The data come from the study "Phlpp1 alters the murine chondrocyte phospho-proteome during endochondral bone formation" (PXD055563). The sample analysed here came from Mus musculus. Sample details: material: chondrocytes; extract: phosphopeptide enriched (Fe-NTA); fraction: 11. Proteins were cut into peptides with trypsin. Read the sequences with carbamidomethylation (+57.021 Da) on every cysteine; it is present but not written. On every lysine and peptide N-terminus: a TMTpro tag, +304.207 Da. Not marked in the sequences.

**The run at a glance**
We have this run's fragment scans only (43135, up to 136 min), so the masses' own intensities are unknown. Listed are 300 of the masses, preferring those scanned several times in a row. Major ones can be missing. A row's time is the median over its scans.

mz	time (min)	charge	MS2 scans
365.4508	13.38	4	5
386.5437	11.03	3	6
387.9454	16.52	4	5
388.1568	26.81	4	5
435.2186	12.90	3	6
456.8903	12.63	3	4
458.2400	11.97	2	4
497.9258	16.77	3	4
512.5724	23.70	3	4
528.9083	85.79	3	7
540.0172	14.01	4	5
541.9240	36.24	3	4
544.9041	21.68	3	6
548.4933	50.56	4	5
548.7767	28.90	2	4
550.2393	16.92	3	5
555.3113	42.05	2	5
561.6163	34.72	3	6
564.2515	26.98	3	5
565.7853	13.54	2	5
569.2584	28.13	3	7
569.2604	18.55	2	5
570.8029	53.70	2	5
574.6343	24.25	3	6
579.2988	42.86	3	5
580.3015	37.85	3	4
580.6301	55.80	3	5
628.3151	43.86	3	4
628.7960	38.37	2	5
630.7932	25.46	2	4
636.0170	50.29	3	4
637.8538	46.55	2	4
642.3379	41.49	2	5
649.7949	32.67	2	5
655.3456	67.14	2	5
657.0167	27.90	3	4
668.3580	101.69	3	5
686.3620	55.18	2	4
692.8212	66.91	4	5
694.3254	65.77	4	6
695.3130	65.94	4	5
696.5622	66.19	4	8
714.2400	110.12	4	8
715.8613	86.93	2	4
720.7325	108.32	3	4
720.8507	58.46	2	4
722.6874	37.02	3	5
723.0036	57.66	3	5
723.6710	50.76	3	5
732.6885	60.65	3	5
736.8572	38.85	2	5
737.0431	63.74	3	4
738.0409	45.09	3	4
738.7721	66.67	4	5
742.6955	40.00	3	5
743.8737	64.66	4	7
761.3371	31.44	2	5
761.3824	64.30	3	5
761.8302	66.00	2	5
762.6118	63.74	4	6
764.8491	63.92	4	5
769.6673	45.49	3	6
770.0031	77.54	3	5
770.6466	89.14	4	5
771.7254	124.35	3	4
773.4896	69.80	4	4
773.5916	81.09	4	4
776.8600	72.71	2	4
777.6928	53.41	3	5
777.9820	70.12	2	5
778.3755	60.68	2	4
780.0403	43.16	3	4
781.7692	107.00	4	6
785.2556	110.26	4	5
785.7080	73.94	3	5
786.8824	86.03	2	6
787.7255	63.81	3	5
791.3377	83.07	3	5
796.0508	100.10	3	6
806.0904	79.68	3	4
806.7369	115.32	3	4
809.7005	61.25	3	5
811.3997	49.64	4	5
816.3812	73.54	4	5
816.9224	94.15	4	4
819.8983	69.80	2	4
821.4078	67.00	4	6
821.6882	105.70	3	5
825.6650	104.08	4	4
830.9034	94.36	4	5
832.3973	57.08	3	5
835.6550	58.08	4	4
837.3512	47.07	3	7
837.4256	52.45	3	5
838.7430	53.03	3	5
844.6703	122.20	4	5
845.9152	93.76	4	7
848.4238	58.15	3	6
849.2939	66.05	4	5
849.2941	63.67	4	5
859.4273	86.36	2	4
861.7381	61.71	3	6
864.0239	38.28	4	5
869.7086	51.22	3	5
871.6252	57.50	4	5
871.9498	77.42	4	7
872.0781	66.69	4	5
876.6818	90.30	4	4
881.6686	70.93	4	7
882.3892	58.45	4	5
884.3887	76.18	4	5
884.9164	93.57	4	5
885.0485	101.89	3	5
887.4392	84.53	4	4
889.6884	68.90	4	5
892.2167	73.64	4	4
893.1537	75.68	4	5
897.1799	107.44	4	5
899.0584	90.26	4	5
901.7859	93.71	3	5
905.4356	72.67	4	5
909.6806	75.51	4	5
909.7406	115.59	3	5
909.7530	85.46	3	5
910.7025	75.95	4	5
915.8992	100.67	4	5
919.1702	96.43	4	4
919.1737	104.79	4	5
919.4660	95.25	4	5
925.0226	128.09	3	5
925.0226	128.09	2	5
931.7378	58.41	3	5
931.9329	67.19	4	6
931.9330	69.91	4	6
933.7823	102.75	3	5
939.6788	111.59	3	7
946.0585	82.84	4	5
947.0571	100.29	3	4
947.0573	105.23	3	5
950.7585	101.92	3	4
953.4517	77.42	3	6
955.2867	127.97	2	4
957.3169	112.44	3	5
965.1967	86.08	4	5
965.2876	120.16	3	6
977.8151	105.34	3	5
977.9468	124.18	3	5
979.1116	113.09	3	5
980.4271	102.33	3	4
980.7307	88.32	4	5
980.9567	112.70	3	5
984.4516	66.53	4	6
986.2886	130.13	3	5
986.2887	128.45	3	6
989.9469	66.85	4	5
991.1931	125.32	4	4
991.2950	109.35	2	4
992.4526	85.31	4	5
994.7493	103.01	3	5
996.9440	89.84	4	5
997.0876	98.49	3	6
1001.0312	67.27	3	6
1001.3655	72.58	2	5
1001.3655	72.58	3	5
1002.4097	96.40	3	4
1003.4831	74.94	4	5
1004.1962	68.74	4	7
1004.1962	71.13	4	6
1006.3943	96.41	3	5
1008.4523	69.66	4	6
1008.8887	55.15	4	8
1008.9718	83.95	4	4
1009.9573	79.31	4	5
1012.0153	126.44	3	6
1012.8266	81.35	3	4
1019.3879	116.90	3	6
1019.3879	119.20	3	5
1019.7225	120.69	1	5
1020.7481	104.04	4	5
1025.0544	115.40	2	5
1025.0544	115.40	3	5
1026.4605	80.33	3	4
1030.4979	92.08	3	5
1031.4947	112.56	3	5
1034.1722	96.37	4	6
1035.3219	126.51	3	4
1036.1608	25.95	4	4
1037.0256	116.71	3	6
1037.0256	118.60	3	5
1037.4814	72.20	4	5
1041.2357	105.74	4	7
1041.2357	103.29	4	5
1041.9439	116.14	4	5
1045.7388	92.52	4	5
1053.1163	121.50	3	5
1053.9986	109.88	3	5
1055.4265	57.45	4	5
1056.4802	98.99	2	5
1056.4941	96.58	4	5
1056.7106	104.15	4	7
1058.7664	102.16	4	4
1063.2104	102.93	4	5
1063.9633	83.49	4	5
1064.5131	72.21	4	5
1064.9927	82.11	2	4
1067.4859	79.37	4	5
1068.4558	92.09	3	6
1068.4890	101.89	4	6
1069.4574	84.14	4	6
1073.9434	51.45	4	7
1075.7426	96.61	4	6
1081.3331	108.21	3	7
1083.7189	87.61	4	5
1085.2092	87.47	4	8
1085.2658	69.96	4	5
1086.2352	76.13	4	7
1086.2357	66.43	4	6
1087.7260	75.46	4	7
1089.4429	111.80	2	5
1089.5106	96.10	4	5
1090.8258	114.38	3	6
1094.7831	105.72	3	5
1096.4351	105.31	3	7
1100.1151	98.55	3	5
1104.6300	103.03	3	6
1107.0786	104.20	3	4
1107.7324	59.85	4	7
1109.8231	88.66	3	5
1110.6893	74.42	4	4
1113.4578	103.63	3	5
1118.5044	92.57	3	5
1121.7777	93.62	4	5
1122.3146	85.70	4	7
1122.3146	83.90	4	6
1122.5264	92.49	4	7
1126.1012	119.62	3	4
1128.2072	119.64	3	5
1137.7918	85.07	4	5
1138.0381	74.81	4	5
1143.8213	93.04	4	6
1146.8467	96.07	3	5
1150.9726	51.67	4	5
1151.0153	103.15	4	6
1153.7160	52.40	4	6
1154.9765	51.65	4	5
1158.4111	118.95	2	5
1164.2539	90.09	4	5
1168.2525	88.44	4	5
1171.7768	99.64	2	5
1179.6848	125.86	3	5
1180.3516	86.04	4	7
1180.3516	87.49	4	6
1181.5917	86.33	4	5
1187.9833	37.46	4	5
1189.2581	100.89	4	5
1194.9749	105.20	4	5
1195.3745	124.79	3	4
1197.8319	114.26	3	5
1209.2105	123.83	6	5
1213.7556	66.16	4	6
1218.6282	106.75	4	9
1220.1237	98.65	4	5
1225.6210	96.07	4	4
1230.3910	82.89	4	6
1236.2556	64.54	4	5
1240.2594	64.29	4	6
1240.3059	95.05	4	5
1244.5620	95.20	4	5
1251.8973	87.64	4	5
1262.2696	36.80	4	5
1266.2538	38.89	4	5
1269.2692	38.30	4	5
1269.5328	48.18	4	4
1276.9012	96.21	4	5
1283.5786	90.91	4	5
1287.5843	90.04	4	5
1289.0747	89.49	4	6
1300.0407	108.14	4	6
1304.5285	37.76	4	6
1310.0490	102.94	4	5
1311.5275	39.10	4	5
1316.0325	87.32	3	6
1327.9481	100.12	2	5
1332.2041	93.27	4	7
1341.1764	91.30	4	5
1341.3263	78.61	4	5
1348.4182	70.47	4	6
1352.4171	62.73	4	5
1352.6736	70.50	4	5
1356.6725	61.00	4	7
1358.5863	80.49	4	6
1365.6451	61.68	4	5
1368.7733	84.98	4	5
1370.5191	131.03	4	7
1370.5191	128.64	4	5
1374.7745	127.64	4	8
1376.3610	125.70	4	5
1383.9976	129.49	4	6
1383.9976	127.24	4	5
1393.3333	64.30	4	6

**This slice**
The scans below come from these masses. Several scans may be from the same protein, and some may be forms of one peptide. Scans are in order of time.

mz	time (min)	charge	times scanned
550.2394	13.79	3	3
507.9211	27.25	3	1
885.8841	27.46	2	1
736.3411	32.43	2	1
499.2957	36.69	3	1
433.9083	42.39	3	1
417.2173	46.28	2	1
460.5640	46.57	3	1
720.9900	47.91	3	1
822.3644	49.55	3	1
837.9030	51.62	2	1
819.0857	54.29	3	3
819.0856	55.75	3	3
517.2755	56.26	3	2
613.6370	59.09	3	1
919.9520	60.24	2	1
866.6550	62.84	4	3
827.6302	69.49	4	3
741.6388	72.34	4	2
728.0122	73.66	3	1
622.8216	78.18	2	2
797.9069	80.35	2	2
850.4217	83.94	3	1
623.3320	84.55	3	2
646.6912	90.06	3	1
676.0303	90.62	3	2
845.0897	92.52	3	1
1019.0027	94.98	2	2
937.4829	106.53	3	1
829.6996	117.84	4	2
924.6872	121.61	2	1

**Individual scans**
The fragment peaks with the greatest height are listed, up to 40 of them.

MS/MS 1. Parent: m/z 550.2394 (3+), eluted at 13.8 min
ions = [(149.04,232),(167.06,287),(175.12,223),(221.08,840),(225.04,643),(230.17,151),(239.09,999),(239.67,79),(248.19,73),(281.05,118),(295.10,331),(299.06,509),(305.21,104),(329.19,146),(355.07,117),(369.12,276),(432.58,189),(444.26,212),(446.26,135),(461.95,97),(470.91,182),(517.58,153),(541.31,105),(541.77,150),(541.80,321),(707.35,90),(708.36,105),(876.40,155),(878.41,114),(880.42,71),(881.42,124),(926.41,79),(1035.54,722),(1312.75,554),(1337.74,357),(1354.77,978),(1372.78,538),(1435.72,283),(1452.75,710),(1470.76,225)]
Match: no confident match

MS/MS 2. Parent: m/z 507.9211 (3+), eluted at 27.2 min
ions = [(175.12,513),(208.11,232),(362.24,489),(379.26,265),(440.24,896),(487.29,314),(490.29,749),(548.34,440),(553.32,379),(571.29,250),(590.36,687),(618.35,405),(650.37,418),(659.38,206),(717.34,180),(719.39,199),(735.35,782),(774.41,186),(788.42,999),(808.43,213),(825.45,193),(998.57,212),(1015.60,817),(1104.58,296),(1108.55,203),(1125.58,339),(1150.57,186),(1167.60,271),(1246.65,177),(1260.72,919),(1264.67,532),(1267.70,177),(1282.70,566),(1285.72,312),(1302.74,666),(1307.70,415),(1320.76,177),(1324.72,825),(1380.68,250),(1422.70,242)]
Match: GQQSS[+79.9663]PIAGHR
Estimated confidence: probable, 90%
Alternatives: GQQS[+79.9663]SPIAGHR (unlikely, 5%)
Too few site-determining ions to place the modification firmly.
Peaks accounted for (best match): 175.12 [y1 +R] | 440.24 [y4 +AGH] | 553.32 [y5 +I] | 650.37 [y6 +P] | 362.24 [b1 +G] | 490.29 [b2 +Q] | 618.35 [b3 +Q] | 719.39 [y7-H3PO4] | 774.41 [b5-H3PO4] | 590.36 [a3]

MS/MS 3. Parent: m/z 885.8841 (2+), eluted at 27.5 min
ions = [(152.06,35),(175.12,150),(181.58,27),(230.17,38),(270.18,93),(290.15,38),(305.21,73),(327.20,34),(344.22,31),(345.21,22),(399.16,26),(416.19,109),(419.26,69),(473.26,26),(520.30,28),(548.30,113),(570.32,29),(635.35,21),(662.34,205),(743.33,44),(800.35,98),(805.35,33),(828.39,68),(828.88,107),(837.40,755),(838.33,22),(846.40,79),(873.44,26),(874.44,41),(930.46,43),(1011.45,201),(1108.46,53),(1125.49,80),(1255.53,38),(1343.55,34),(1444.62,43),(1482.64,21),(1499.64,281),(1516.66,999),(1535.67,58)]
Match: NENPNGPTEGS[+79.9663]DR
Estimated confidence: probable, 95%
Alternatives: NENPNGPT[+79.9663]EGSDR (unlikely, 5%)
Too few site-determining ions to place the modification firmly.
Peaks accounted for (best match): 175.12 [y1 +R] | 290.15 [y2 +D] | 419.26 [b1 +N] | 548.30 [b2 +E] | 662.34 [b3 +N] | 873.44 [b5 +PN] | 930.46 [b6 +G] | 416.19 [y4-H3PO4] | 743.33 [y7-H3PO4] | 800.35 [y8-H3PO4] | 1011.45 [y10-H3PO4] | 1125.49 [y11-H3PO4] | 520.30 [a2] | 305.21 [whole tag]

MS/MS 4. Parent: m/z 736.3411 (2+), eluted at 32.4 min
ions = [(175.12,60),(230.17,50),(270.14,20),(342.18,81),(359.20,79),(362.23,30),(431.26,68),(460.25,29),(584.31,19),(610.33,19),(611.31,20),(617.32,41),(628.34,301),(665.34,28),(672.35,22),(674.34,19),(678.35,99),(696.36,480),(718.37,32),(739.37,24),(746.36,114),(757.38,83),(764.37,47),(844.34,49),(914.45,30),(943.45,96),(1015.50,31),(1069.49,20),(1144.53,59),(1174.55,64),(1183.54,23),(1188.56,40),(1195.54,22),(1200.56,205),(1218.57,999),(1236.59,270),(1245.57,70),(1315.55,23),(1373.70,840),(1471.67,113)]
Match: GS[+79.9663]GEEPATPSR
Estimated confidence: confident, 99%
Peaks accounted for: 175.12 [y1 +R] | 359.20 [y3 +PS] | 460.25 [y4 +T] | 628.34 [y6 +PA] | 757.38 [y7 +E] | 943.45 [y9 +GE] | 362.23 [b1 +G] | 844.34 [b5] | 342.18 [y3-NH3] | 610.33 [y6-H2O] | 611.31 [y6-NH3] | 739.37 [y7-H2O] | 431.26 [b2-H3PO4] | 617.32 [b4-H3PO4] | 746.36 [b5-H3PO4] | 914.45 [b7-H3PO4] | 1015.50 [b8-H3PO4] | 1471.67 [p] | 270.14 [int PAT]

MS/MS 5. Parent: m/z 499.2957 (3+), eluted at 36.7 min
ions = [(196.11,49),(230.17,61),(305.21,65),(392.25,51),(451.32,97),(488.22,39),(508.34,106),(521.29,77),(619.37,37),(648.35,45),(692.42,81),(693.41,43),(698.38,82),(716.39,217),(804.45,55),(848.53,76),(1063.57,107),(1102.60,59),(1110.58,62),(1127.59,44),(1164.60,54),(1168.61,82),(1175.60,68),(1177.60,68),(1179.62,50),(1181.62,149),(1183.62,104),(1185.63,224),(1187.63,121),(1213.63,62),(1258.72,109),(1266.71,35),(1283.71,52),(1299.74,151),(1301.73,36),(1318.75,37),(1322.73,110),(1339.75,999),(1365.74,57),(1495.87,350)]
Match: EVDRPGSK
Estimated confidence: probable, 90%
Peaks accounted for: 451.32 [y1 +K] | 692.42 [y4 +PGS] | 848.53 [y5 +R] | 648.35 [b3 +EVD] | 804.45 [b4 +R] | 1495.87 [p] | 305.21 [whole tag]

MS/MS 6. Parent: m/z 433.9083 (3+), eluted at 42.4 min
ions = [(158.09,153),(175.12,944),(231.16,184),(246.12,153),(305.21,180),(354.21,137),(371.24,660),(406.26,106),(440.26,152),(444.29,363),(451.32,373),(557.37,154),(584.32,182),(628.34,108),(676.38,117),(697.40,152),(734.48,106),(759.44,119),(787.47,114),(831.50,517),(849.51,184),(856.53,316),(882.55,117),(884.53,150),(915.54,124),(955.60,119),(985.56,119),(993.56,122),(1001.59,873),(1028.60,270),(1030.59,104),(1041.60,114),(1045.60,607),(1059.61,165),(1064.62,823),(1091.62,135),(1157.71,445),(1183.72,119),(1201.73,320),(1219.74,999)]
Match: RLSTS[+79.9663]PVR
Estimated confidence: probable, 95%
Peaks accounted for: 175.12 [y1 +R] | 371.24 [y3 +PV] | 231.16 [b1++ +R] | 158.09 [y1-NH3] | 354.21 [y3-NH3] | 440.26 [y4-H3PO4] | 628.34 [y6-H3PO4] | 557.37 [b2-NH3] | 831.50 [b5-H3PO4] | 305.21 [whole tag]

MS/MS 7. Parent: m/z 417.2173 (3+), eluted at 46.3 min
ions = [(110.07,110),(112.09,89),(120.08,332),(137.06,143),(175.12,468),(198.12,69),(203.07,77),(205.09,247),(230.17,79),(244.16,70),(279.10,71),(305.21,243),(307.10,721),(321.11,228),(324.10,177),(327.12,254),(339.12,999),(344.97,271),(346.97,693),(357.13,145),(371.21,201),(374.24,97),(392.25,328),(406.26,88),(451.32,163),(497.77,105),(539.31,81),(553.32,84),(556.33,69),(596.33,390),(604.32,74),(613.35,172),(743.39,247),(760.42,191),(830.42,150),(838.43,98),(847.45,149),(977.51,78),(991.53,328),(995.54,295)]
Match: SFGS[+79.9663]VGRR
Estimated confidence: confident, 99%
Peaks accounted for: 175.12 [y1 +R] | 244.16 [y4++ +VGR] | 392.25 [b1 +S] | 539.31 [b2 +F] | 371.21 [y3-NH3] | 556.33 [y5-H3PO4] | 613.35 [y6-H3PO4] | 760.42 [y7-H3PO4] | 112.09 [immonium R-NH3] | 120.08 [immonium F] | 305.21 [whole tag]

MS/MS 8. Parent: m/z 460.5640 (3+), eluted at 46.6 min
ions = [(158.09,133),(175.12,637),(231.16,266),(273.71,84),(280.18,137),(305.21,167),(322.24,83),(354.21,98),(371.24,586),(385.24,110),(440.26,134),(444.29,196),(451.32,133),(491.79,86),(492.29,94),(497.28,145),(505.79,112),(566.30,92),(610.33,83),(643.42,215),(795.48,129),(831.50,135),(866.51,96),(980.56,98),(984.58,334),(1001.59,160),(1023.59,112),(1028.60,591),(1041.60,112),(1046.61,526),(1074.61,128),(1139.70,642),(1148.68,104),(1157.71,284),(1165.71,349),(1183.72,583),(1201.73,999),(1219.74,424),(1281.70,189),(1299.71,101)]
Match: RLS[+79.9663]TS[+79.9663]PVR
Estimated confidence: possible, 50%
Alternatives: RLST[+79.9663]S[+79.9663]PVR (possible, 50%)
Too few site-determining ions to place the modification firmly.
Peaks accounted for (best match): 175.12 [y1 +R] | 371.24 [y3 +PV] | 231.16 [b1++ +R] | 158.09 [y1-NH3] | 354.21 [y3-NH3] | 440.26 [y4-H3PO4] | 643.42 [b3-H3PO4] | 305.21 [whole tag]

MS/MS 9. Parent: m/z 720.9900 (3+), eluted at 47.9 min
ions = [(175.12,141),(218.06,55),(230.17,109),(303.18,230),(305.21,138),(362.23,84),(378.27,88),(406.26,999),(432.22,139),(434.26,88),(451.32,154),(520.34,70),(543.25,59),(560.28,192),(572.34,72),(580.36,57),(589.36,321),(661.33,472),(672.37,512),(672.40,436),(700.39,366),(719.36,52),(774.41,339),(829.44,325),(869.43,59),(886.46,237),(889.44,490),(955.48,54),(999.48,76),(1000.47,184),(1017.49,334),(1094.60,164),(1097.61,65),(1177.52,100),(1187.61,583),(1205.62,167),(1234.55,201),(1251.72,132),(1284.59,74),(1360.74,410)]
Match: TPS[+79.9663]QEGCQDLTQEQR
Estimated confidence: confident, 98%
Peaks accounted for: 175.12 [y1 +R] | 303.18 [y2 +Q] | 432.22 [y3 +E] | 560.28 [y4 +Q] | 661.33 [y5 +T] | 774.41 [y6 +L] | 889.44 [y7 +D] | 1017.49 [y8 +Q] | 1177.52 [y9 +C] | 1234.55 [y10 +G] | 406.26 [b1 +T] | 543.25 [y4-NH3] | 999.48 [y8-H2O] | 1000.47 [y8-NH3] | 572.34 [b3-H3PO4] | 700.39 [b4-H3PO4] | 829.44 [b5-H3PO4] | 886.46 [b6-H3PO4] | 378.27 [a1] | 218.06 [int GC] | 305.21 [whole tag]

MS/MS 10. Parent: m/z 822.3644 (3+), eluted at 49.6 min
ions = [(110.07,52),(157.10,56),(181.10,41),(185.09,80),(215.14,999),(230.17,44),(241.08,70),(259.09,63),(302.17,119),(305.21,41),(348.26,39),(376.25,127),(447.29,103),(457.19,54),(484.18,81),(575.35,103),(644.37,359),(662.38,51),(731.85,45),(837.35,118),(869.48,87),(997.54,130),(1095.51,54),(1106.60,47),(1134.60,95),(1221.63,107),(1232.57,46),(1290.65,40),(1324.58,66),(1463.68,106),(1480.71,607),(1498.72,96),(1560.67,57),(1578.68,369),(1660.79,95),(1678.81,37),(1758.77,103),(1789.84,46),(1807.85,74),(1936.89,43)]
Match: AAQS[+79.9663]PQQHSSGDPTEEESPV
Estimated confidence: confident, 99%
Peaks accounted for: 215.14 [y2 +PV] | 302.17 [y3 +S] | 376.25 [b1 +A] | 447.29 [b2 +A] | 575.35 [b3 +Q] | 1095.51 [b7] | 1232.57 [b8 +H] | 1578.68 [b12] | 644.37 [b4-H3PO4] | 869.48 [b6-H3PO4] | 997.54 [b7-H3PO4] | 1134.60 [b8-H3PO4] | 1221.63 [b9-H3PO4] | 1480.71 [b12-H3PO4] | 1560.67 [b12-H2O] | 1678.81 [b14-H3PO4] | 1758.77 [b14-H2O] | 1807.85 [b15-H3PO4] | 1936.89 [b16-H3PO4] | 348.26 [a1] | 157.10 [int SP-CO] | 185.09 [int SP] | 241.08 [int EE-H2O] | 259.09 [int EE] | 457.19 [int PTEE] | 110.07 [immonium H] | 305.21 [whole tag]

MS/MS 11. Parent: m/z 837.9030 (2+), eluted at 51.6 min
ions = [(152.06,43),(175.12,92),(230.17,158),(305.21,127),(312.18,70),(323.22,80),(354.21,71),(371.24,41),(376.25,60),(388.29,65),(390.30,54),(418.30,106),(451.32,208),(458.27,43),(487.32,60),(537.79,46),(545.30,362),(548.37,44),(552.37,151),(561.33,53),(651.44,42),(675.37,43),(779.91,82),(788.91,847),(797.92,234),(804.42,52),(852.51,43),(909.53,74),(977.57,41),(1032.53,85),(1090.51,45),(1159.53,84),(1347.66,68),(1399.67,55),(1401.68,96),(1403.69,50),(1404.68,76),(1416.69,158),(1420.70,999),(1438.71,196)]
Match: LS[+79.9663]QSSQDSSPVR
Estimated confidence: probable, 95%
Peaks accounted for: 175.12 [y1 +R] | 371.24 [y3 +PV] | 458.27 [y4 +S] | 545.30 [y5 +S] | 1090.51 [y10] | 418.30 [b1 +L] | 354.21 [y3-NH3] | 1159.53 [y11-H3PO4] | 487.32 [b2-H3PO4] | 1032.53 [b7-H3PO4] | 390.30 [a1] | 788.91 [p-H3PO4++] | 305.21 [whole tag]

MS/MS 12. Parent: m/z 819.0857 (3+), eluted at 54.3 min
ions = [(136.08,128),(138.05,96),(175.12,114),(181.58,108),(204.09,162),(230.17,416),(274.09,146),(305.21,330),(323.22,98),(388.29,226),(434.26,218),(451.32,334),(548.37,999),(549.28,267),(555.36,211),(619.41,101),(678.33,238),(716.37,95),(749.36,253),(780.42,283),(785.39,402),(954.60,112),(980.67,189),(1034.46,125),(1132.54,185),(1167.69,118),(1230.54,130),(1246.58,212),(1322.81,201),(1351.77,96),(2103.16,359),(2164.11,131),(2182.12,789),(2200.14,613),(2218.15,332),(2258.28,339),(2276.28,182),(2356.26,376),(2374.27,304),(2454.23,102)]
Match: EDEAS[+79.9663]TDVDEKPK
Estimated confidence: possible, 60%
Alternatives: EDEAST[+79.9663]DVDEKPK (unlikely, 35%)
Too few site-determining ions to place the modification firmly.
Peaks accounted for (best match): 451.32 [y1 +K] | 548.37 [y2 +P] | 980.67 [y3 +K] | 555.36 [y4++ +E] | 434.26 [b1 +E] | 549.28 [b2 +D] | 678.33 [b3 +E] | 749.36 [b4 +A] | 1034.46 [b7-H3PO4] | 305.21 [whole tag]

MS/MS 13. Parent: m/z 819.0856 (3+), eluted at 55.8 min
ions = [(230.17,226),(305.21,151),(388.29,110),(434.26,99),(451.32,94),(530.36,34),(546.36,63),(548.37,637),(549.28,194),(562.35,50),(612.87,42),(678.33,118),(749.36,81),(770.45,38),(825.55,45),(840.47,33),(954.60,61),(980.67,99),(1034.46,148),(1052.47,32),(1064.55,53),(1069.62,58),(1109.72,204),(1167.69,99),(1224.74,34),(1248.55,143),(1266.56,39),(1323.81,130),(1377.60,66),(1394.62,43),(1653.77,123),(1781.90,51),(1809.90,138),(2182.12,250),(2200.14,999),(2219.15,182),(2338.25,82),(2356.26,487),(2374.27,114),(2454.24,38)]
Match: EDEAS[+79.9663]TDVDEKPK
Estimated confidence: probable, 95%
Peaks accounted for: 451.32 [y1 +K] | 548.37 [y2 +P] | 980.67 [y3 +K] | 1109.72 [y4 +E] | 1224.74 [y5 +D] | 612.87 [y5++] | 1323.81 [y6 +V] | 770.45 [y8++ +TD] | 434.26 [b1 +E] | 549.28 [b2 +D] | 678.33 [b3 +E] | 749.36 [b4 +A] | 530.36 [y2-H2O] | 546.36 [y4-H2O++] | 840.47 [y10-H3PO4++] | 1034.46 [b7-H3PO4] | 1248.55 [b9-H3PO4] | 1377.60 [b10-H3PO4] | 1809.90 [b11-H3PO4] | 562.35 [int EK] | 305.21 [whole tag]

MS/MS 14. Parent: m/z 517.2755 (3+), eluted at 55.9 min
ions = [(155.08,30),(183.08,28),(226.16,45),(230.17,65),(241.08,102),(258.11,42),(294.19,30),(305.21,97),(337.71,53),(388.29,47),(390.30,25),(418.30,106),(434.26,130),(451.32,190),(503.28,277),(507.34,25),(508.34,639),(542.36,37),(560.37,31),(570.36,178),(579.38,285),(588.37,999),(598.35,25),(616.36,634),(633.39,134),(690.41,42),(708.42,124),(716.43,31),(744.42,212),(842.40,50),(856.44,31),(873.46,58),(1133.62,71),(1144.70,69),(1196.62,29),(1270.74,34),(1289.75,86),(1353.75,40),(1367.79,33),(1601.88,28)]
Match: ES[+79.9663]LQEAGK
Estimated confidence: confident, 99%
Peaks accounted for: 451.32 [y1 +K] | 226.16 [y1++] | 508.34 [y2 +G] | 579.38 [y3 +A] | 708.42 [y4 +E] | 434.26 [b1 +E] | 842.40 [b4 +S[+79.9663]LQ] | 690.41 [y4-H2O] | 503.28 [b2-H3PO4] | 616.36 [b3-H3PO4] | 744.42 [b4-H3PO4] | 873.46 [b5-H3PO4] | 258.11 [int QE] | 305.21 [whole tag]

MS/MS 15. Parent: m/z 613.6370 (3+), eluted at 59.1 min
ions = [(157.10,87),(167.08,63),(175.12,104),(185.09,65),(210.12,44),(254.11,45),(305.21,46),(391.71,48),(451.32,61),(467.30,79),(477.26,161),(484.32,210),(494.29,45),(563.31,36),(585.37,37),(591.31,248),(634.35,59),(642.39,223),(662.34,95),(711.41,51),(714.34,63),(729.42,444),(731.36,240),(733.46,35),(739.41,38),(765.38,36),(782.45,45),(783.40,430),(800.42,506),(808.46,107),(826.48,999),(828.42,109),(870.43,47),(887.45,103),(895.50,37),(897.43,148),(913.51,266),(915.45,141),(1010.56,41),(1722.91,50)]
Match: GDNAS[+79.9663]PSPSGTPLVR
Estimated confidence: confident, 99%
Peaks accounted for: 175.12 [y1 +R] | 484.32 [y4 +PLV] | 585.37 [y5 +T] | 642.39 [y6 +G] | 729.42 [y7 +S] | 826.48 [y8 +P] | 913.51 [y9 +S] | 1010.56 [y10 +P] | 477.26 [b2 +GD] | 591.31 [b3 +N] | 662.34 [b4 +A] | 467.30 [y4-NH3] | 711.41 [y7-H2O] | 808.46 [y8-H2O] | 895.50 [y9-H2O] | 731.36 [b5-H3PO4] | 828.42 [b6-H3PO4] | 915.45 [b7-H3PO4] | 563.31 [a3] | 634.35 [a4] | 157.10 [int PS-CO] | 167.08 [int PS-H2O] | 185.09 [int PS] | 305.21 [whole tag]

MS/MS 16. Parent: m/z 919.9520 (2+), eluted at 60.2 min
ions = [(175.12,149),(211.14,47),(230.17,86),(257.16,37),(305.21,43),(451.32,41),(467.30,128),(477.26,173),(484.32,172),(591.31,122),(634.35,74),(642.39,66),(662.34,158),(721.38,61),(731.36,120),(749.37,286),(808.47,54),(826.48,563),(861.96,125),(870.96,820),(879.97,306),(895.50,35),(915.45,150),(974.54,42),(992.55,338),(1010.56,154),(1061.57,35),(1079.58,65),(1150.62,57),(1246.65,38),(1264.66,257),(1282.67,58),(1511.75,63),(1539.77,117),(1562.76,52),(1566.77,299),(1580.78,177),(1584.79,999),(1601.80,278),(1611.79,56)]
Same neutral mass as scan 15, at another charge. A modification may sit on another residue here, which would move the fragments between the two sites. Shared peaks include scan 15's b2, b3, b4, y1, y4, y6 and y8.
Match: GDNASPS[+79.9663]PSGTPLVR
Estimated confidence: probable, 95%
Peaks accounted for: 175.12 [y1 +R] | 484.32 [y4 +PLV] | 642.39 [y6 +GT] | 826.48 [y8 +PS] | 477.26 [b2 +GD] | 591.31 [b3 +N] | 662.34 [b4 +A] | 749.37 [b5 +S] | 257.16 [y2-NH3] | 467.30 [y4-NH3] | 808.47 [y8-H2O] | 895.50 [y9-H3PO4] | 992.55 [y10-H3PO4] | 1079.58 [y11-H3PO4] | 1150.62 [y12-H3PO4] | 1264.66 [y13-H3PO4] | 731.36 [b5-H2O] | 915.45 [b7-H3PO4] | 634.35 [a4] | 721.38 [a5] | 870.96 [p-H3PO4++] | 211.14 [int PL] | 305.21 [whole tag]

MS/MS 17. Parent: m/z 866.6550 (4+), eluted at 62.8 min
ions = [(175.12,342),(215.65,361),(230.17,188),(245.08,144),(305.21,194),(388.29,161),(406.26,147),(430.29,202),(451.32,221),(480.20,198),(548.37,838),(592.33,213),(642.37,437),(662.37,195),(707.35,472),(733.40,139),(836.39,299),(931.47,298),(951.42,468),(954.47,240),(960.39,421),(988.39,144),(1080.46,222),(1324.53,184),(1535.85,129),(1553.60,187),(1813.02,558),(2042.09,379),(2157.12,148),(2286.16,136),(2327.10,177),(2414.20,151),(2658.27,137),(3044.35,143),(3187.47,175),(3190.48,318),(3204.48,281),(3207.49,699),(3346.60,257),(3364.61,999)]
Match: TGEDEDEEDNDALLKENES[+79.9663]PDVRR
Estimated confidence: confident, 99%
Peaks accounted for: 175.12 [y1 +R] | 430.29 [y3 +VR] | 215.65 [y3++] | 642.37 [y5 +PD] | 406.26 [b1 +T] | 592.33 [b3 +GE] | 707.35 [b4 +D] | 836.39 [b5 +E] | 951.42 [b6 +D] | 1080.46 [b7 +E] | 1324.53 [b9 +ED] | 1553.60 [b11 +ND] | 954.47 [y8-H3PO4] | 1813.02 [y13-H3PO4] | 2042.09 [y15-H3PO4] | 2157.12 [y16-H3PO4] | 2286.16 [y17-H3PO4] | 245.08 [int ED] | 305.21 [whole tag]

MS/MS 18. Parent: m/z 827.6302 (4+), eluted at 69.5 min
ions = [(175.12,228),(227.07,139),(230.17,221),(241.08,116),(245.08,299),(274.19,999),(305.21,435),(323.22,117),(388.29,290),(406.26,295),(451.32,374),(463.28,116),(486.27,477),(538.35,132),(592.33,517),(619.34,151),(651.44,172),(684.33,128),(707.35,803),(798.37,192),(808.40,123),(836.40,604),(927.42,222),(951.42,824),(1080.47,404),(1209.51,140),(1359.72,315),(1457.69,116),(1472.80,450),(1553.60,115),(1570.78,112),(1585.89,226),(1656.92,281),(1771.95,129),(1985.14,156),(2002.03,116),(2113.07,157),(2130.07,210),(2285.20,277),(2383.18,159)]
Relative to scan 17, this peptide measures about 156.10 Da lighter. The peaks in common include that scan's b1, b3, b4, b5, b6, b7, b11 and y1. Moved by the same mass: that scan's y3 to 274.19 (y2 here), y5 to 486.27 (y4 here).
Match: TGEDEDEEDNDALLKENES[+79.9663]PDVR
Estimated confidence: confident, 99%
Peaks accounted for: 175.12 [y1 +R] | 274.19 [y2 +V] | 486.27 [y4 +PD] | 1457.69 [y9] | 1570.78 [y10 +L] | 406.26 [b1 +T] | 463.28 [b2 +G] | 592.33 [b3 +E] | 707.35 [b4 +D] | 836.40 [b5 +E] | 951.42 [b6 +D] | 1080.47 [b7 +E] | 1209.51 [b8 +E] | 1553.60 [b11 +DND] | 684.33 [y6-H3PO4] | 798.37 [y7-H3PO4] | 927.42 [y8-H3PO4] | 1359.72 [y9-H3PO4] | 1472.80 [y10-H3PO4] | 1585.89 [y11-H3PO4] | 1656.92 [y12-H3PO4] | 1771.95 [y13-H3PO4] | 2130.07 [y16-H3PO4] | 808.40 [a5] | 227.07 [int ED-H2O] | 245.08 [int ED] | 305.21 [whole tag]

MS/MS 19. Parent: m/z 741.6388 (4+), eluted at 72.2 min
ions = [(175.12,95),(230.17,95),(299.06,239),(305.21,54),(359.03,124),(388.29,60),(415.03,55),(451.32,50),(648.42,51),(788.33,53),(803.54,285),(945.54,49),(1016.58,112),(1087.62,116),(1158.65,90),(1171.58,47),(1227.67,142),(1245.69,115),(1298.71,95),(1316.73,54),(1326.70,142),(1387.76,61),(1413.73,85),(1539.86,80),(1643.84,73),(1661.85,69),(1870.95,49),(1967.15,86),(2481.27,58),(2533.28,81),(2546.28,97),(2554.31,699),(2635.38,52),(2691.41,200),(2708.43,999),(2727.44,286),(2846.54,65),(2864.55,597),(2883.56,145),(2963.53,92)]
Match: KEESEDSFTFGQS[+79.9663]PVKR
Estimated confidence: probable, 85%
Alternatives: anything else (unlikely, 15%)
Peaks accounted for: 175.12 [y1 +R] | 803.54 [y4 +PVK] | 1326.70 [b6] | 1413.73 [b7 +S] | 1661.85 [b9 +FT] | 1539.86 [y11-H3PO4] | 1870.95 [y14-H3PO4] | 1643.84 [b9-H2O] | 1298.71 [a6] | 2963.53 [p] | 305.21 [whole tag]

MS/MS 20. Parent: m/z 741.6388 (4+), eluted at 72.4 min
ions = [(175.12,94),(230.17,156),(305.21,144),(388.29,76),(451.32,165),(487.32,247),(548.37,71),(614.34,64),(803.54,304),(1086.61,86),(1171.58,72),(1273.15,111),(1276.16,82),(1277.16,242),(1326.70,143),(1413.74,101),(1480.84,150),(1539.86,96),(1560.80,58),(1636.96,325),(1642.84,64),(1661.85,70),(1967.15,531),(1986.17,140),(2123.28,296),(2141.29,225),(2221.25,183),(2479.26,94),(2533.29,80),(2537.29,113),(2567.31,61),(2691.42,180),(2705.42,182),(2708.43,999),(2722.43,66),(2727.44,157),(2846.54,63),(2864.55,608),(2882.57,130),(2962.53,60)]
Same precursor as scan 19 and at about the same time. Shared peaks include scan 19's b6, b7, b9, y1 and y4.
Match: KEESEDSFTFGQS[+79.9663]PVKR
Estimated confidence: probable, 90%
Peaks accounted for: 175.12 [y1 +R] | 803.54 [y4 +PVK] | 1326.70 [b6] | 1413.74 [b7 +S] | 1560.80 [b8 +F] | 1661.85 [b9 +T] | 1539.86 [y11-H3PO4] | 305.21 [whole tag]

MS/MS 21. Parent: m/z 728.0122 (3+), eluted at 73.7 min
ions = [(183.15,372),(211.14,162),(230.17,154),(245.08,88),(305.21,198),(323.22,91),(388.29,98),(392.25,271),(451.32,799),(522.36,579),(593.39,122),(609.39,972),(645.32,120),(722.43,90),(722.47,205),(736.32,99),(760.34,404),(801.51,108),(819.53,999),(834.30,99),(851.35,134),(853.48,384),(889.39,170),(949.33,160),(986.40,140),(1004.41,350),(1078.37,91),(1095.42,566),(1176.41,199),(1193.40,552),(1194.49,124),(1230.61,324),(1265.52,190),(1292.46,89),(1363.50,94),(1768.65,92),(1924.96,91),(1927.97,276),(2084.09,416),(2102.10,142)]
Match: SCS[+79.9663]DDEDVAPLSAK
Estimated confidence: probable, 95%
Peaks accounted for: 451.32 [y1 +K] | 522.36 [y2 +A] | 609.39 [y3 +S] | 722.47 [y4 +L] | 819.53 [y5 +P] | 392.25 [b1 +S] | 834.30 [b4 +CS[+79.9663]D] | 949.33 [b5 +D] | 1078.37 [b6 +E] | 1193.40 [b7 +D] | 1292.46 [b8 +V] | 1363.50 [b9 +A] | 801.51 [y5-H2O] | 736.32 [b4-H3PO4] | 851.35 [b5-H3PO4] | 1095.42 [b7-H3PO4] | 1194.49 [b8-H3PO4] | 1265.52 [b9-H3PO4] | 183.15 [int PL-CO] | 211.14 [int PL] | 245.08 [int DE] | 305.21 [whole tag]

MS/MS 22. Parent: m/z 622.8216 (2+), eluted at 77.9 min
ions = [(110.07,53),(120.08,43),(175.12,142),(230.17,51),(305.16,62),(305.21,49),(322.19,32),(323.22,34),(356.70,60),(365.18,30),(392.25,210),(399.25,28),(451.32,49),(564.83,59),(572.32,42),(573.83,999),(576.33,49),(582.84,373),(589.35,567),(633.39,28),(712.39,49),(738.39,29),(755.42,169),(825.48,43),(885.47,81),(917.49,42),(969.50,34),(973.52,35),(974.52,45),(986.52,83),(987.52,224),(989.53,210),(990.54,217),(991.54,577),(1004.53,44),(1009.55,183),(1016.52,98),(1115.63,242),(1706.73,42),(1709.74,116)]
Match: SPS[+79.9663]PGLFR
Estimated confidence: confident, 99%
Peaks accounted for: 175.12 [y1 +R] | 322.19 [y2 +F] | 589.35 [y5 +PGL] | 392.25 [b1 +S] | 305.16 [y2-NH3] | 572.32 [y5-NH3] | 755.42 [y7-H3PO4] | 712.39 [b5-H3PO4] | 825.48 [b6-H3PO4] | 573.83 [p-H3PO4++] | 120.08 [immonium F] | 305.21 [whole tag]

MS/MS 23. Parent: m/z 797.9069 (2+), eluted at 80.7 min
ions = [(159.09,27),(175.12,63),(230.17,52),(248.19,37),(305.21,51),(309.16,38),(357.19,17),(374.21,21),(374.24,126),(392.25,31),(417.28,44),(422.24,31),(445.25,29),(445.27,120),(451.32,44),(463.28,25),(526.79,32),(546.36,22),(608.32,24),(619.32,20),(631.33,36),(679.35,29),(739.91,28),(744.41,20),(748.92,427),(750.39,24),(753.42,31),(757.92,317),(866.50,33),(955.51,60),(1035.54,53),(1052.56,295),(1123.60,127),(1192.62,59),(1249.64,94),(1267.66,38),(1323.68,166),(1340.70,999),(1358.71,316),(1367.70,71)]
Match: S[+79.9663]APPNLWAAQR
Estimated confidence: confident, 99%
Peaks accounted for: 175.12 [y1 +R] | 374.21 [y3 +AQ] | 445.25 [y4 +A] | 631.33 [y5 +W] | 744.41 [y6 +L] | 955.51 [y8 +PN] | 1052.56 [y9 +P] | 526.79 [y9++] | 1123.60 [y10 +A] | 357.19 [y3-NH3] | 1035.54 [y9-NH3] | 445.27 [b2-H3PO4] | 753.42 [b5-H3PO4] | 866.50 [b6-H3PO4] | 748.92 [p-H3PO4++] | 309.16 [int PPN] | 422.24 [int PPNL] | 608.32 [int PPNLW] | 679.35 [int PPNLWA] | 159.09 [immonium W] | 305.21 [whole tag]

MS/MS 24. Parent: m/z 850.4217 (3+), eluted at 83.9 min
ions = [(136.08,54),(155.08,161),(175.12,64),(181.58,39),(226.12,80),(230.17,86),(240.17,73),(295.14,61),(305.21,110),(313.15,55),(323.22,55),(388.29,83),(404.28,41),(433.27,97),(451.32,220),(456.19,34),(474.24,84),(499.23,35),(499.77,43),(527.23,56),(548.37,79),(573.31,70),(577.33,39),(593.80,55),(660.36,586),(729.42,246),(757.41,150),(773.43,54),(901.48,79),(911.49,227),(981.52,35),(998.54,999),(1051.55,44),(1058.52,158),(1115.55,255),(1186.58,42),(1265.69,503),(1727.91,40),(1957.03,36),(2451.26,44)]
Match: QSGT[+79.9663]PPGM[+15.9949]GAPGIPGASIVGGAGGR
Estimated confidence: confident, 98%
Peaks accounted for: 175.12 [y1 +R] | 474.24 [y6] | 573.31 [y7 +V] | 773.43 [y9 +SI] | 901.48 [y11 +GA] | 998.54 [y12 +P] | 499.77 [y12++] | 1265.69 [y15 +PGI] | 433.27 [b1 +Q] | 577.33 [b3 +SG] | 981.52 [y12-NH3] | 1727.91 [y21-CH4SO] | 660.36 [b4-H3PO4] | 757.41 [b5-H3PO4] | 911.49 [b7-H3PO4] | 1058.52 [b8-H3PO4] | 1115.55 [b9-H3PO4] | 1186.58 [b10-H3PO4] | 155.08 [int PG] | 226.12 [int GAP] | 313.15 [int PGAS] | 456.19 [int PPGM[+15.9949]G] | 527.23 [int PPGM[+15.9949]GA] | 305.21 [whole tag]

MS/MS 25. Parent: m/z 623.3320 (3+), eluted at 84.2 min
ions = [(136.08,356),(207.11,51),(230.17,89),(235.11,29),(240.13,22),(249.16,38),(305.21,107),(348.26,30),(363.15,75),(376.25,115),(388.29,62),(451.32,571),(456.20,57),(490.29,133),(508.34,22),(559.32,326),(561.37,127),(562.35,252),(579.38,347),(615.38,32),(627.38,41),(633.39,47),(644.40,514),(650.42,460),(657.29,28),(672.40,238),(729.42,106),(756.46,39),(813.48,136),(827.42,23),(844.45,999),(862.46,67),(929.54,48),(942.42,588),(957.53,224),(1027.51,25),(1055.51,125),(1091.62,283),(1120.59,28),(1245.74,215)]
Match: ANS[+79.9663]LGDLYAQK
Estimated confidence: confident, 99%
Peaks accounted for: 451.32 [y1 +K] | 579.38 [y2 +Q] | 650.42 [y3 +A] | 813.48 [y4 +Y] | 376.25 [b1 +A] | 490.29 [b2 +N] | 657.29 [b3 +S[+79.9663]] | 942.42 [b6 +LGD] | 1055.51 [b7 +L] | 561.37 [y2-H2O] | 562.35 [y2-NH3] | 633.39 [y3-NH3] | 559.32 [b3-H3PO4] | 672.40 [b4-H3PO4] | 729.42 [b5-H3PO4] | 844.45 [b6-H3PO4] | 957.53 [b7-H3PO4] | 1120.59 [b8-H3PO4] | 348.26 [a1] | 1027.51 [a7] | 207.11 [int YA-CO] | 235.11 [int YA] | 136.08 [immonium Y] | 305.21 [whole tag]

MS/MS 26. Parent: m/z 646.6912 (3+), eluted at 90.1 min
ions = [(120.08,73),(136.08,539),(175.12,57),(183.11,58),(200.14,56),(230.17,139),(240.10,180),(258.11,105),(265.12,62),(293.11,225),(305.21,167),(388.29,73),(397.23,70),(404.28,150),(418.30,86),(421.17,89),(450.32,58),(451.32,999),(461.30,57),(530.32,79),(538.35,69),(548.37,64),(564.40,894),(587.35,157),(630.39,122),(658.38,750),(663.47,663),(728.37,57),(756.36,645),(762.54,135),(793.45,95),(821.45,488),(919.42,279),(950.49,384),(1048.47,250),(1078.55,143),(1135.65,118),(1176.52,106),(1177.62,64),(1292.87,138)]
Match: VGS[+79.9663]GAYEQVVIK
Estimated confidence: confident, 99%
Peaks accounted for: 451.32 [y1 +K] | 564.40 [y2 +I] | 663.47 [y3 +V] | 762.54 [y4 +V] | 404.28 [b1 +V] | 461.30 [b2 +G] | 756.36 [b5 +S[+79.9663]GA] | 919.42 [b6 +Y] | 1048.47 [b7 +E] | 1176.52 [b8 +Q] | 530.32 [b3-H3PO4] | 587.35 [b4-H3PO4] | 658.38 [b5-H3PO4] | 821.45 [b6-H3PO4] | 950.49 [b7-H3PO4] | 1078.55 [b8-H3PO4] | 1177.62 [b9-H3PO4] | 728.37 [a5] | 240.10 [int EQ-H2O] | 258.11 [int EQ] | 265.12 [int YE-CO] | 293.11 [int YE] | 421.17 [int YEQ] | 136.08 [immonium Y] | 305.21 [whole tag]

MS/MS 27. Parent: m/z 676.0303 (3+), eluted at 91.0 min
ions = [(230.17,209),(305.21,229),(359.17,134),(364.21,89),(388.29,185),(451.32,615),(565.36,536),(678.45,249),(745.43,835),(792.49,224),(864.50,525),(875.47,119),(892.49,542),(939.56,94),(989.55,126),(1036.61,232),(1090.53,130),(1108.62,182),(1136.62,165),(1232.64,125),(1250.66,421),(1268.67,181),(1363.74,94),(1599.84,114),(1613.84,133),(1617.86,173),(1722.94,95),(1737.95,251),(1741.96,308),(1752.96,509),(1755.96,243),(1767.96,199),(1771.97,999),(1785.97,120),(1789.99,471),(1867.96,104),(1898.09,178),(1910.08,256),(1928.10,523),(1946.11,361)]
Match: RQSS[+79.9663]FPFNLNK
Estimated confidence: likely, 80%
Alternatives: RQS[+79.9663]SFPFNLNK (unlikely, 20%)
Too few site-determining ions to place the modification firmly.
Peaks accounted for (best match): 451.32 [y1 +K] | 565.36 [y2 +N] | 678.45 [y3 +L] | 792.49 [y4 +N] | 939.56 [y5 +F] | 1036.61 [y6 +P] | 745.43 [b4-H3PO4] | 892.49 [b5-H3PO4] | 989.55 [b6-H3PO4] | 1136.62 [b7-H3PO4] | 1250.66 [b8-H3PO4] | 1363.74 [b9-H3PO4] | 359.17 [int PFN] | 305.21 [whole tag]

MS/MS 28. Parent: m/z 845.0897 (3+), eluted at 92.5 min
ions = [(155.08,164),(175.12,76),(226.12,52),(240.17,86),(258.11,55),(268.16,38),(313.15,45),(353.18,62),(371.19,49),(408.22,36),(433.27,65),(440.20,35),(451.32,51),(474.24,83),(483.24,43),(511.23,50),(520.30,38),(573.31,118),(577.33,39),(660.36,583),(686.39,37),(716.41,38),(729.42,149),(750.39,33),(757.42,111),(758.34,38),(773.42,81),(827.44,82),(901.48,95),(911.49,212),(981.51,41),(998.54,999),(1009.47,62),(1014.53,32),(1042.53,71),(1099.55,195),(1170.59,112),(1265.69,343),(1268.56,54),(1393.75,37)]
Relative to scan 24, this peptide measures about 16.00 Da lighter. Recurring here: that scan's b3, y1, y6, y7, y9, y11, y12 and y15.
Match: QSGT[+79.9663]PPGMGAPGIPGASIVGGAGGR
Estimated confidence: confident, 99%
Peaks accounted for: 175.12 [y1 +R] | 474.24 [y6] | 573.31 [y7 +V] | 686.39 [y8 +I] | 773.42 [y9 +S] | 901.48 [y11 +GA] | 998.54 [y12 +P] | 1265.69 [y15 +PGI] | 1393.75 [y17 +GA] | 433.27 [b1 +Q] | 520.30 [b2 +S] | 577.33 [b3 +G] | 758.34 [b4 +T[+79.9663]] | 1009.47 [b7 +PPG] | 1268.56 [b10 +MGA] | 827.44 [y10-NH3] | 981.51 [y12-NH3] | 660.36 [b4-H3PO4] | 757.42 [b5-H3PO4] | 911.49 [b7-H3PO4] | 1042.53 [b8-H3PO4] | 1099.55 [b9-H3PO4] | 1170.59 [b10-H3PO4] | 155.08 [int PG] | 226.12 [int GAP] | 268.16 [int PGI] | 313.15 [int PGAS] | 440.20 [int PPGMG] | 511.23 [int PPGMGA]

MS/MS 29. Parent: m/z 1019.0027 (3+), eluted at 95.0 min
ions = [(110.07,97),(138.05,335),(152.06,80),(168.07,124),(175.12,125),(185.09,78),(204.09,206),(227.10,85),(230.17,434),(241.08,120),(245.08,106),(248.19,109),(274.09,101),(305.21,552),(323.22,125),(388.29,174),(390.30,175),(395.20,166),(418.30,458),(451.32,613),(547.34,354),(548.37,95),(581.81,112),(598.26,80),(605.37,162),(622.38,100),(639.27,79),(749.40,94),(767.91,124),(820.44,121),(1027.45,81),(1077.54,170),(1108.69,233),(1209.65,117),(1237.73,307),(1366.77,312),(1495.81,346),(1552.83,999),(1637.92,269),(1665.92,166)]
Match: unknown

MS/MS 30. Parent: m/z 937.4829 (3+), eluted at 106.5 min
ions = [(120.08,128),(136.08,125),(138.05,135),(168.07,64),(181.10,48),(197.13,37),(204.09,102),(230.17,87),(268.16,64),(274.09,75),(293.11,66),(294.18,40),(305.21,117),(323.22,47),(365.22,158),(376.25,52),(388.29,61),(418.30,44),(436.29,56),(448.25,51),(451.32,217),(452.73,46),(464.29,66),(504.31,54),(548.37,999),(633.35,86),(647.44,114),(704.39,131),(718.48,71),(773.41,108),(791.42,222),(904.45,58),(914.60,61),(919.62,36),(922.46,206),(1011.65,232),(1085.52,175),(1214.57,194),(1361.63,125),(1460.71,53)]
Match: AQEASMYEFVSAT[+79.9663]PPVAVPK
Estimated confidence: likely, 70%
Alternatives: AQEASMYEFVS[+79.9663]ATPPVAVPK (unlikely, 25%)
Too few site-determining ions to place the modification firmly.
Peaks accounted for (best match): 451.32 [y1 +K] | 548.37 [y2 +P] | 647.44 [y3 +V] | 718.48 [y4 +A] | 914.60 [y6 +PV] | 1011.65 [y7 +P] | 376.25 [b1 +A] | 504.31 [b2 +Q] | 633.35 [b3 +E] | 704.39 [b4 +A] | 791.42 [b5 +S] | 922.46 [b6 +M] | 1085.52 [b7 +Y] | 1214.57 [b8 +E] | 1361.63 [b9 +F] | 1460.71 [b10 +V] | 773.41 [b5-H2O] | 904.45 [b6-H2O] | 197.13 [int PV] | 268.16 [int PVA] | 293.11 [int YE] | 294.18 [int PPV] | 365.22 [int PPVA] | 464.29 [int PPVAV] | 120.08 [immonium F] | 136.08 [immonium Y] | 305.21 [whole tag]

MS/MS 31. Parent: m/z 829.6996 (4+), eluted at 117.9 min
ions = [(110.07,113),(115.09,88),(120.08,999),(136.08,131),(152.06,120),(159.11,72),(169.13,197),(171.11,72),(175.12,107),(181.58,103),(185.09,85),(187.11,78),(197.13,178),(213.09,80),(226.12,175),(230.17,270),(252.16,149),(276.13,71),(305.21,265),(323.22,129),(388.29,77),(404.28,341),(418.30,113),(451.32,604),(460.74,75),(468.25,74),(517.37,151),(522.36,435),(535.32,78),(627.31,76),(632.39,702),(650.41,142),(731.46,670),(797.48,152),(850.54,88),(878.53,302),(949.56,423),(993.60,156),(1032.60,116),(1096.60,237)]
Match: VIDVFAM[+15.9949]PQSGTGVSVEAVDPVFQAK
Estimated confidence: probable, 90%
Peaks accounted for: 451.32 [y1 +K] | 522.36 [y2 +A] | 650.41 [y3 +Q] | 797.48 [y4 +F] | 993.60 [y6 +PV] | 404.28 [b1 +V] | 517.37 [b2 +I] | 632.39 [b3 +D] | 731.46 [b4 +V] | 878.53 [b5 +F] | 949.56 [b6 +A] | 1096.60 [b7 +M[+15.9949]] | 1032.60 [b7-CH4SO] | 850.54 [a5] | 159.11 [int VS-CO] | 169.13 [int PV-CO] | 171.11 [int AV] | 185.09 [int DP-CO] | 187.11 [int VS] | 197.13 [int PV] | 213.09 [int DP] | 226.12 [int PQ] | 276.13 [int FQ] | 120.08 [immonium F] | 305.21 [whole tag]

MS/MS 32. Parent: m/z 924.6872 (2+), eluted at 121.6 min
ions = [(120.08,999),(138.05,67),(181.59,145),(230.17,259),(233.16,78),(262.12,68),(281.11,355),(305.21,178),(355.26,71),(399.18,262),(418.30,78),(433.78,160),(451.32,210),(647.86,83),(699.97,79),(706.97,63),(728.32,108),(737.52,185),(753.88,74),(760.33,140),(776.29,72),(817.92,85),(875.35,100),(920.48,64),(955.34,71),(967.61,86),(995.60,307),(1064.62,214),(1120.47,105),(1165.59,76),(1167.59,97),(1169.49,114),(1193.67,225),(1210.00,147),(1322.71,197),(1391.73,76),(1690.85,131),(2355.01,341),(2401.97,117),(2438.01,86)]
Match: not identified

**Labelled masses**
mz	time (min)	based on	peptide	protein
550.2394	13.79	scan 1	unknown	-
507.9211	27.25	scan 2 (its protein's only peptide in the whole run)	GQQSS[+79.9663]PIAGHR (site uncertain)	Slx4 (rests on one peptide)
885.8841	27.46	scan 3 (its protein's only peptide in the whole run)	NENPNGPTEGS[+79.9663]DR (site uncertain)	Lpar1 (rests on one peptide)
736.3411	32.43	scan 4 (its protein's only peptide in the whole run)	GS[+79.9663]GEEPATPSR	Rangap1 (rests on one peptide)
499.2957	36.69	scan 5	EVDRPGSK	Rpl3
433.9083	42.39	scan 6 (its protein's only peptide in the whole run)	RLSTS[+79.9663]PVR	Epb41l3 (rests on one peptide)
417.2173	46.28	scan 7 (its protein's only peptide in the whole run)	SFGS[+79.9663]VGRR	Cep170b (rests on one peptide)
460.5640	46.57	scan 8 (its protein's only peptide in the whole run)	RLS[+79.9663]TS[+79.9663]PVR (site uncertain)	Epb41l3 (rests on one peptide)
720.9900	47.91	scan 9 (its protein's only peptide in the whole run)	TPS[+79.9663]QEGCQDLTQEQR	Pex1 (rests on one peptide)
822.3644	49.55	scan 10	AAQS[+79.9663]PQQHSSGDPTEEESPV	Slc16a1
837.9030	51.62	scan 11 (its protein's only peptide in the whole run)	LS[+79.9663]QSSQDSSPVR	Kat7 (rests on one peptide)
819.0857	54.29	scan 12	EDEAS[+79.9663]TDVDEKPK (site uncertain)	Slc16a1
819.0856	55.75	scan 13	EDEAS[+79.9663]TDVDEKPK	Slc16a1
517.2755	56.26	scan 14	ES[+79.9663]LQEAGK	Slc16a1
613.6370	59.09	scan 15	GDNAS[+79.9663]PSPSGTPLVR	Skic2
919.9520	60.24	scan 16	GDNASPS[+79.9663]PSGTPLVR	Skic2
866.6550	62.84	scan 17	TGEDEDEEDNDALLKENES[+79.9663]PDVRR	Thoc1
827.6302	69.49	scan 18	TGEDEDEEDNDALLKENES[+79.9663]PDVR	Thoc1
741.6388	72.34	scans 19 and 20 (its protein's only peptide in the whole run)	KEESEDSFTFGQS[+79.9663]PVKR	Srbd1 (rests on one peptide)
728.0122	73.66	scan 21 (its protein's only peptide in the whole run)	SCS[+79.9663]DDEDVAPLSAK	Fam193a (rests on one peptide)
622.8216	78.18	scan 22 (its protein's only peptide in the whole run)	SPS[+79.9663]PGLFR	Clspn (rests on one peptide)
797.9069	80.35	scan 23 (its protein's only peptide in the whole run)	S[+79.9663]APPNLWAAQR	Bad (rests on one peptide)
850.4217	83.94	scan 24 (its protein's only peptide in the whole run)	QSGT[+79.9663]PPGM[+15.9949]GAPGIPGASIVGGAGGR	Relch (rests on one peptide)
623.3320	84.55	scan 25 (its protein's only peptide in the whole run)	ANS[+79.9663]LGDLYAQK	Tiam1 (rests on one peptide)
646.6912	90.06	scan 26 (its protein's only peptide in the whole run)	VGS[+79.9663]GAYEQVVIK	Eeig2 (rests on one peptide)
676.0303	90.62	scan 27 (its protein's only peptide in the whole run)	RQSS[+79.9663]FPFNLNK (site uncertain)	Ppp2r5d (rests on one peptide)
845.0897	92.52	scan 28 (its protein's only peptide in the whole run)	QSGT[+79.9663]PPGMGAPGIPGASIVGGAGGR	Relch (rests on one peptide)
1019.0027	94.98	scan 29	unknown	-
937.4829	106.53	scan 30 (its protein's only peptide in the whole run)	AQEASMYEFVSAT[+79.9663]PPVAVPK (site uncertain)	Bard1 (rests on one peptide)
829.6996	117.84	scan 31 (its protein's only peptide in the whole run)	VIDVFAM[+15.9949]PQSGTGVSVEAVDPVFQAK	Psmd14 (rests on one peptide)
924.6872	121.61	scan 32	unknown	-

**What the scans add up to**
- Scans 10, 12, 13 and 14: 3 peptides of Monocarboxylate transporter 1 (Slc16a1, P53986). These scans cover residues 212-219, 457-469 and 474-493 of its 493 residues.
- Scans 17 and 18: 2 peptides of THO complex subunit 1 (Thoc1, Q8R3N6). These scans cover residues 542-565 of its 657 residues.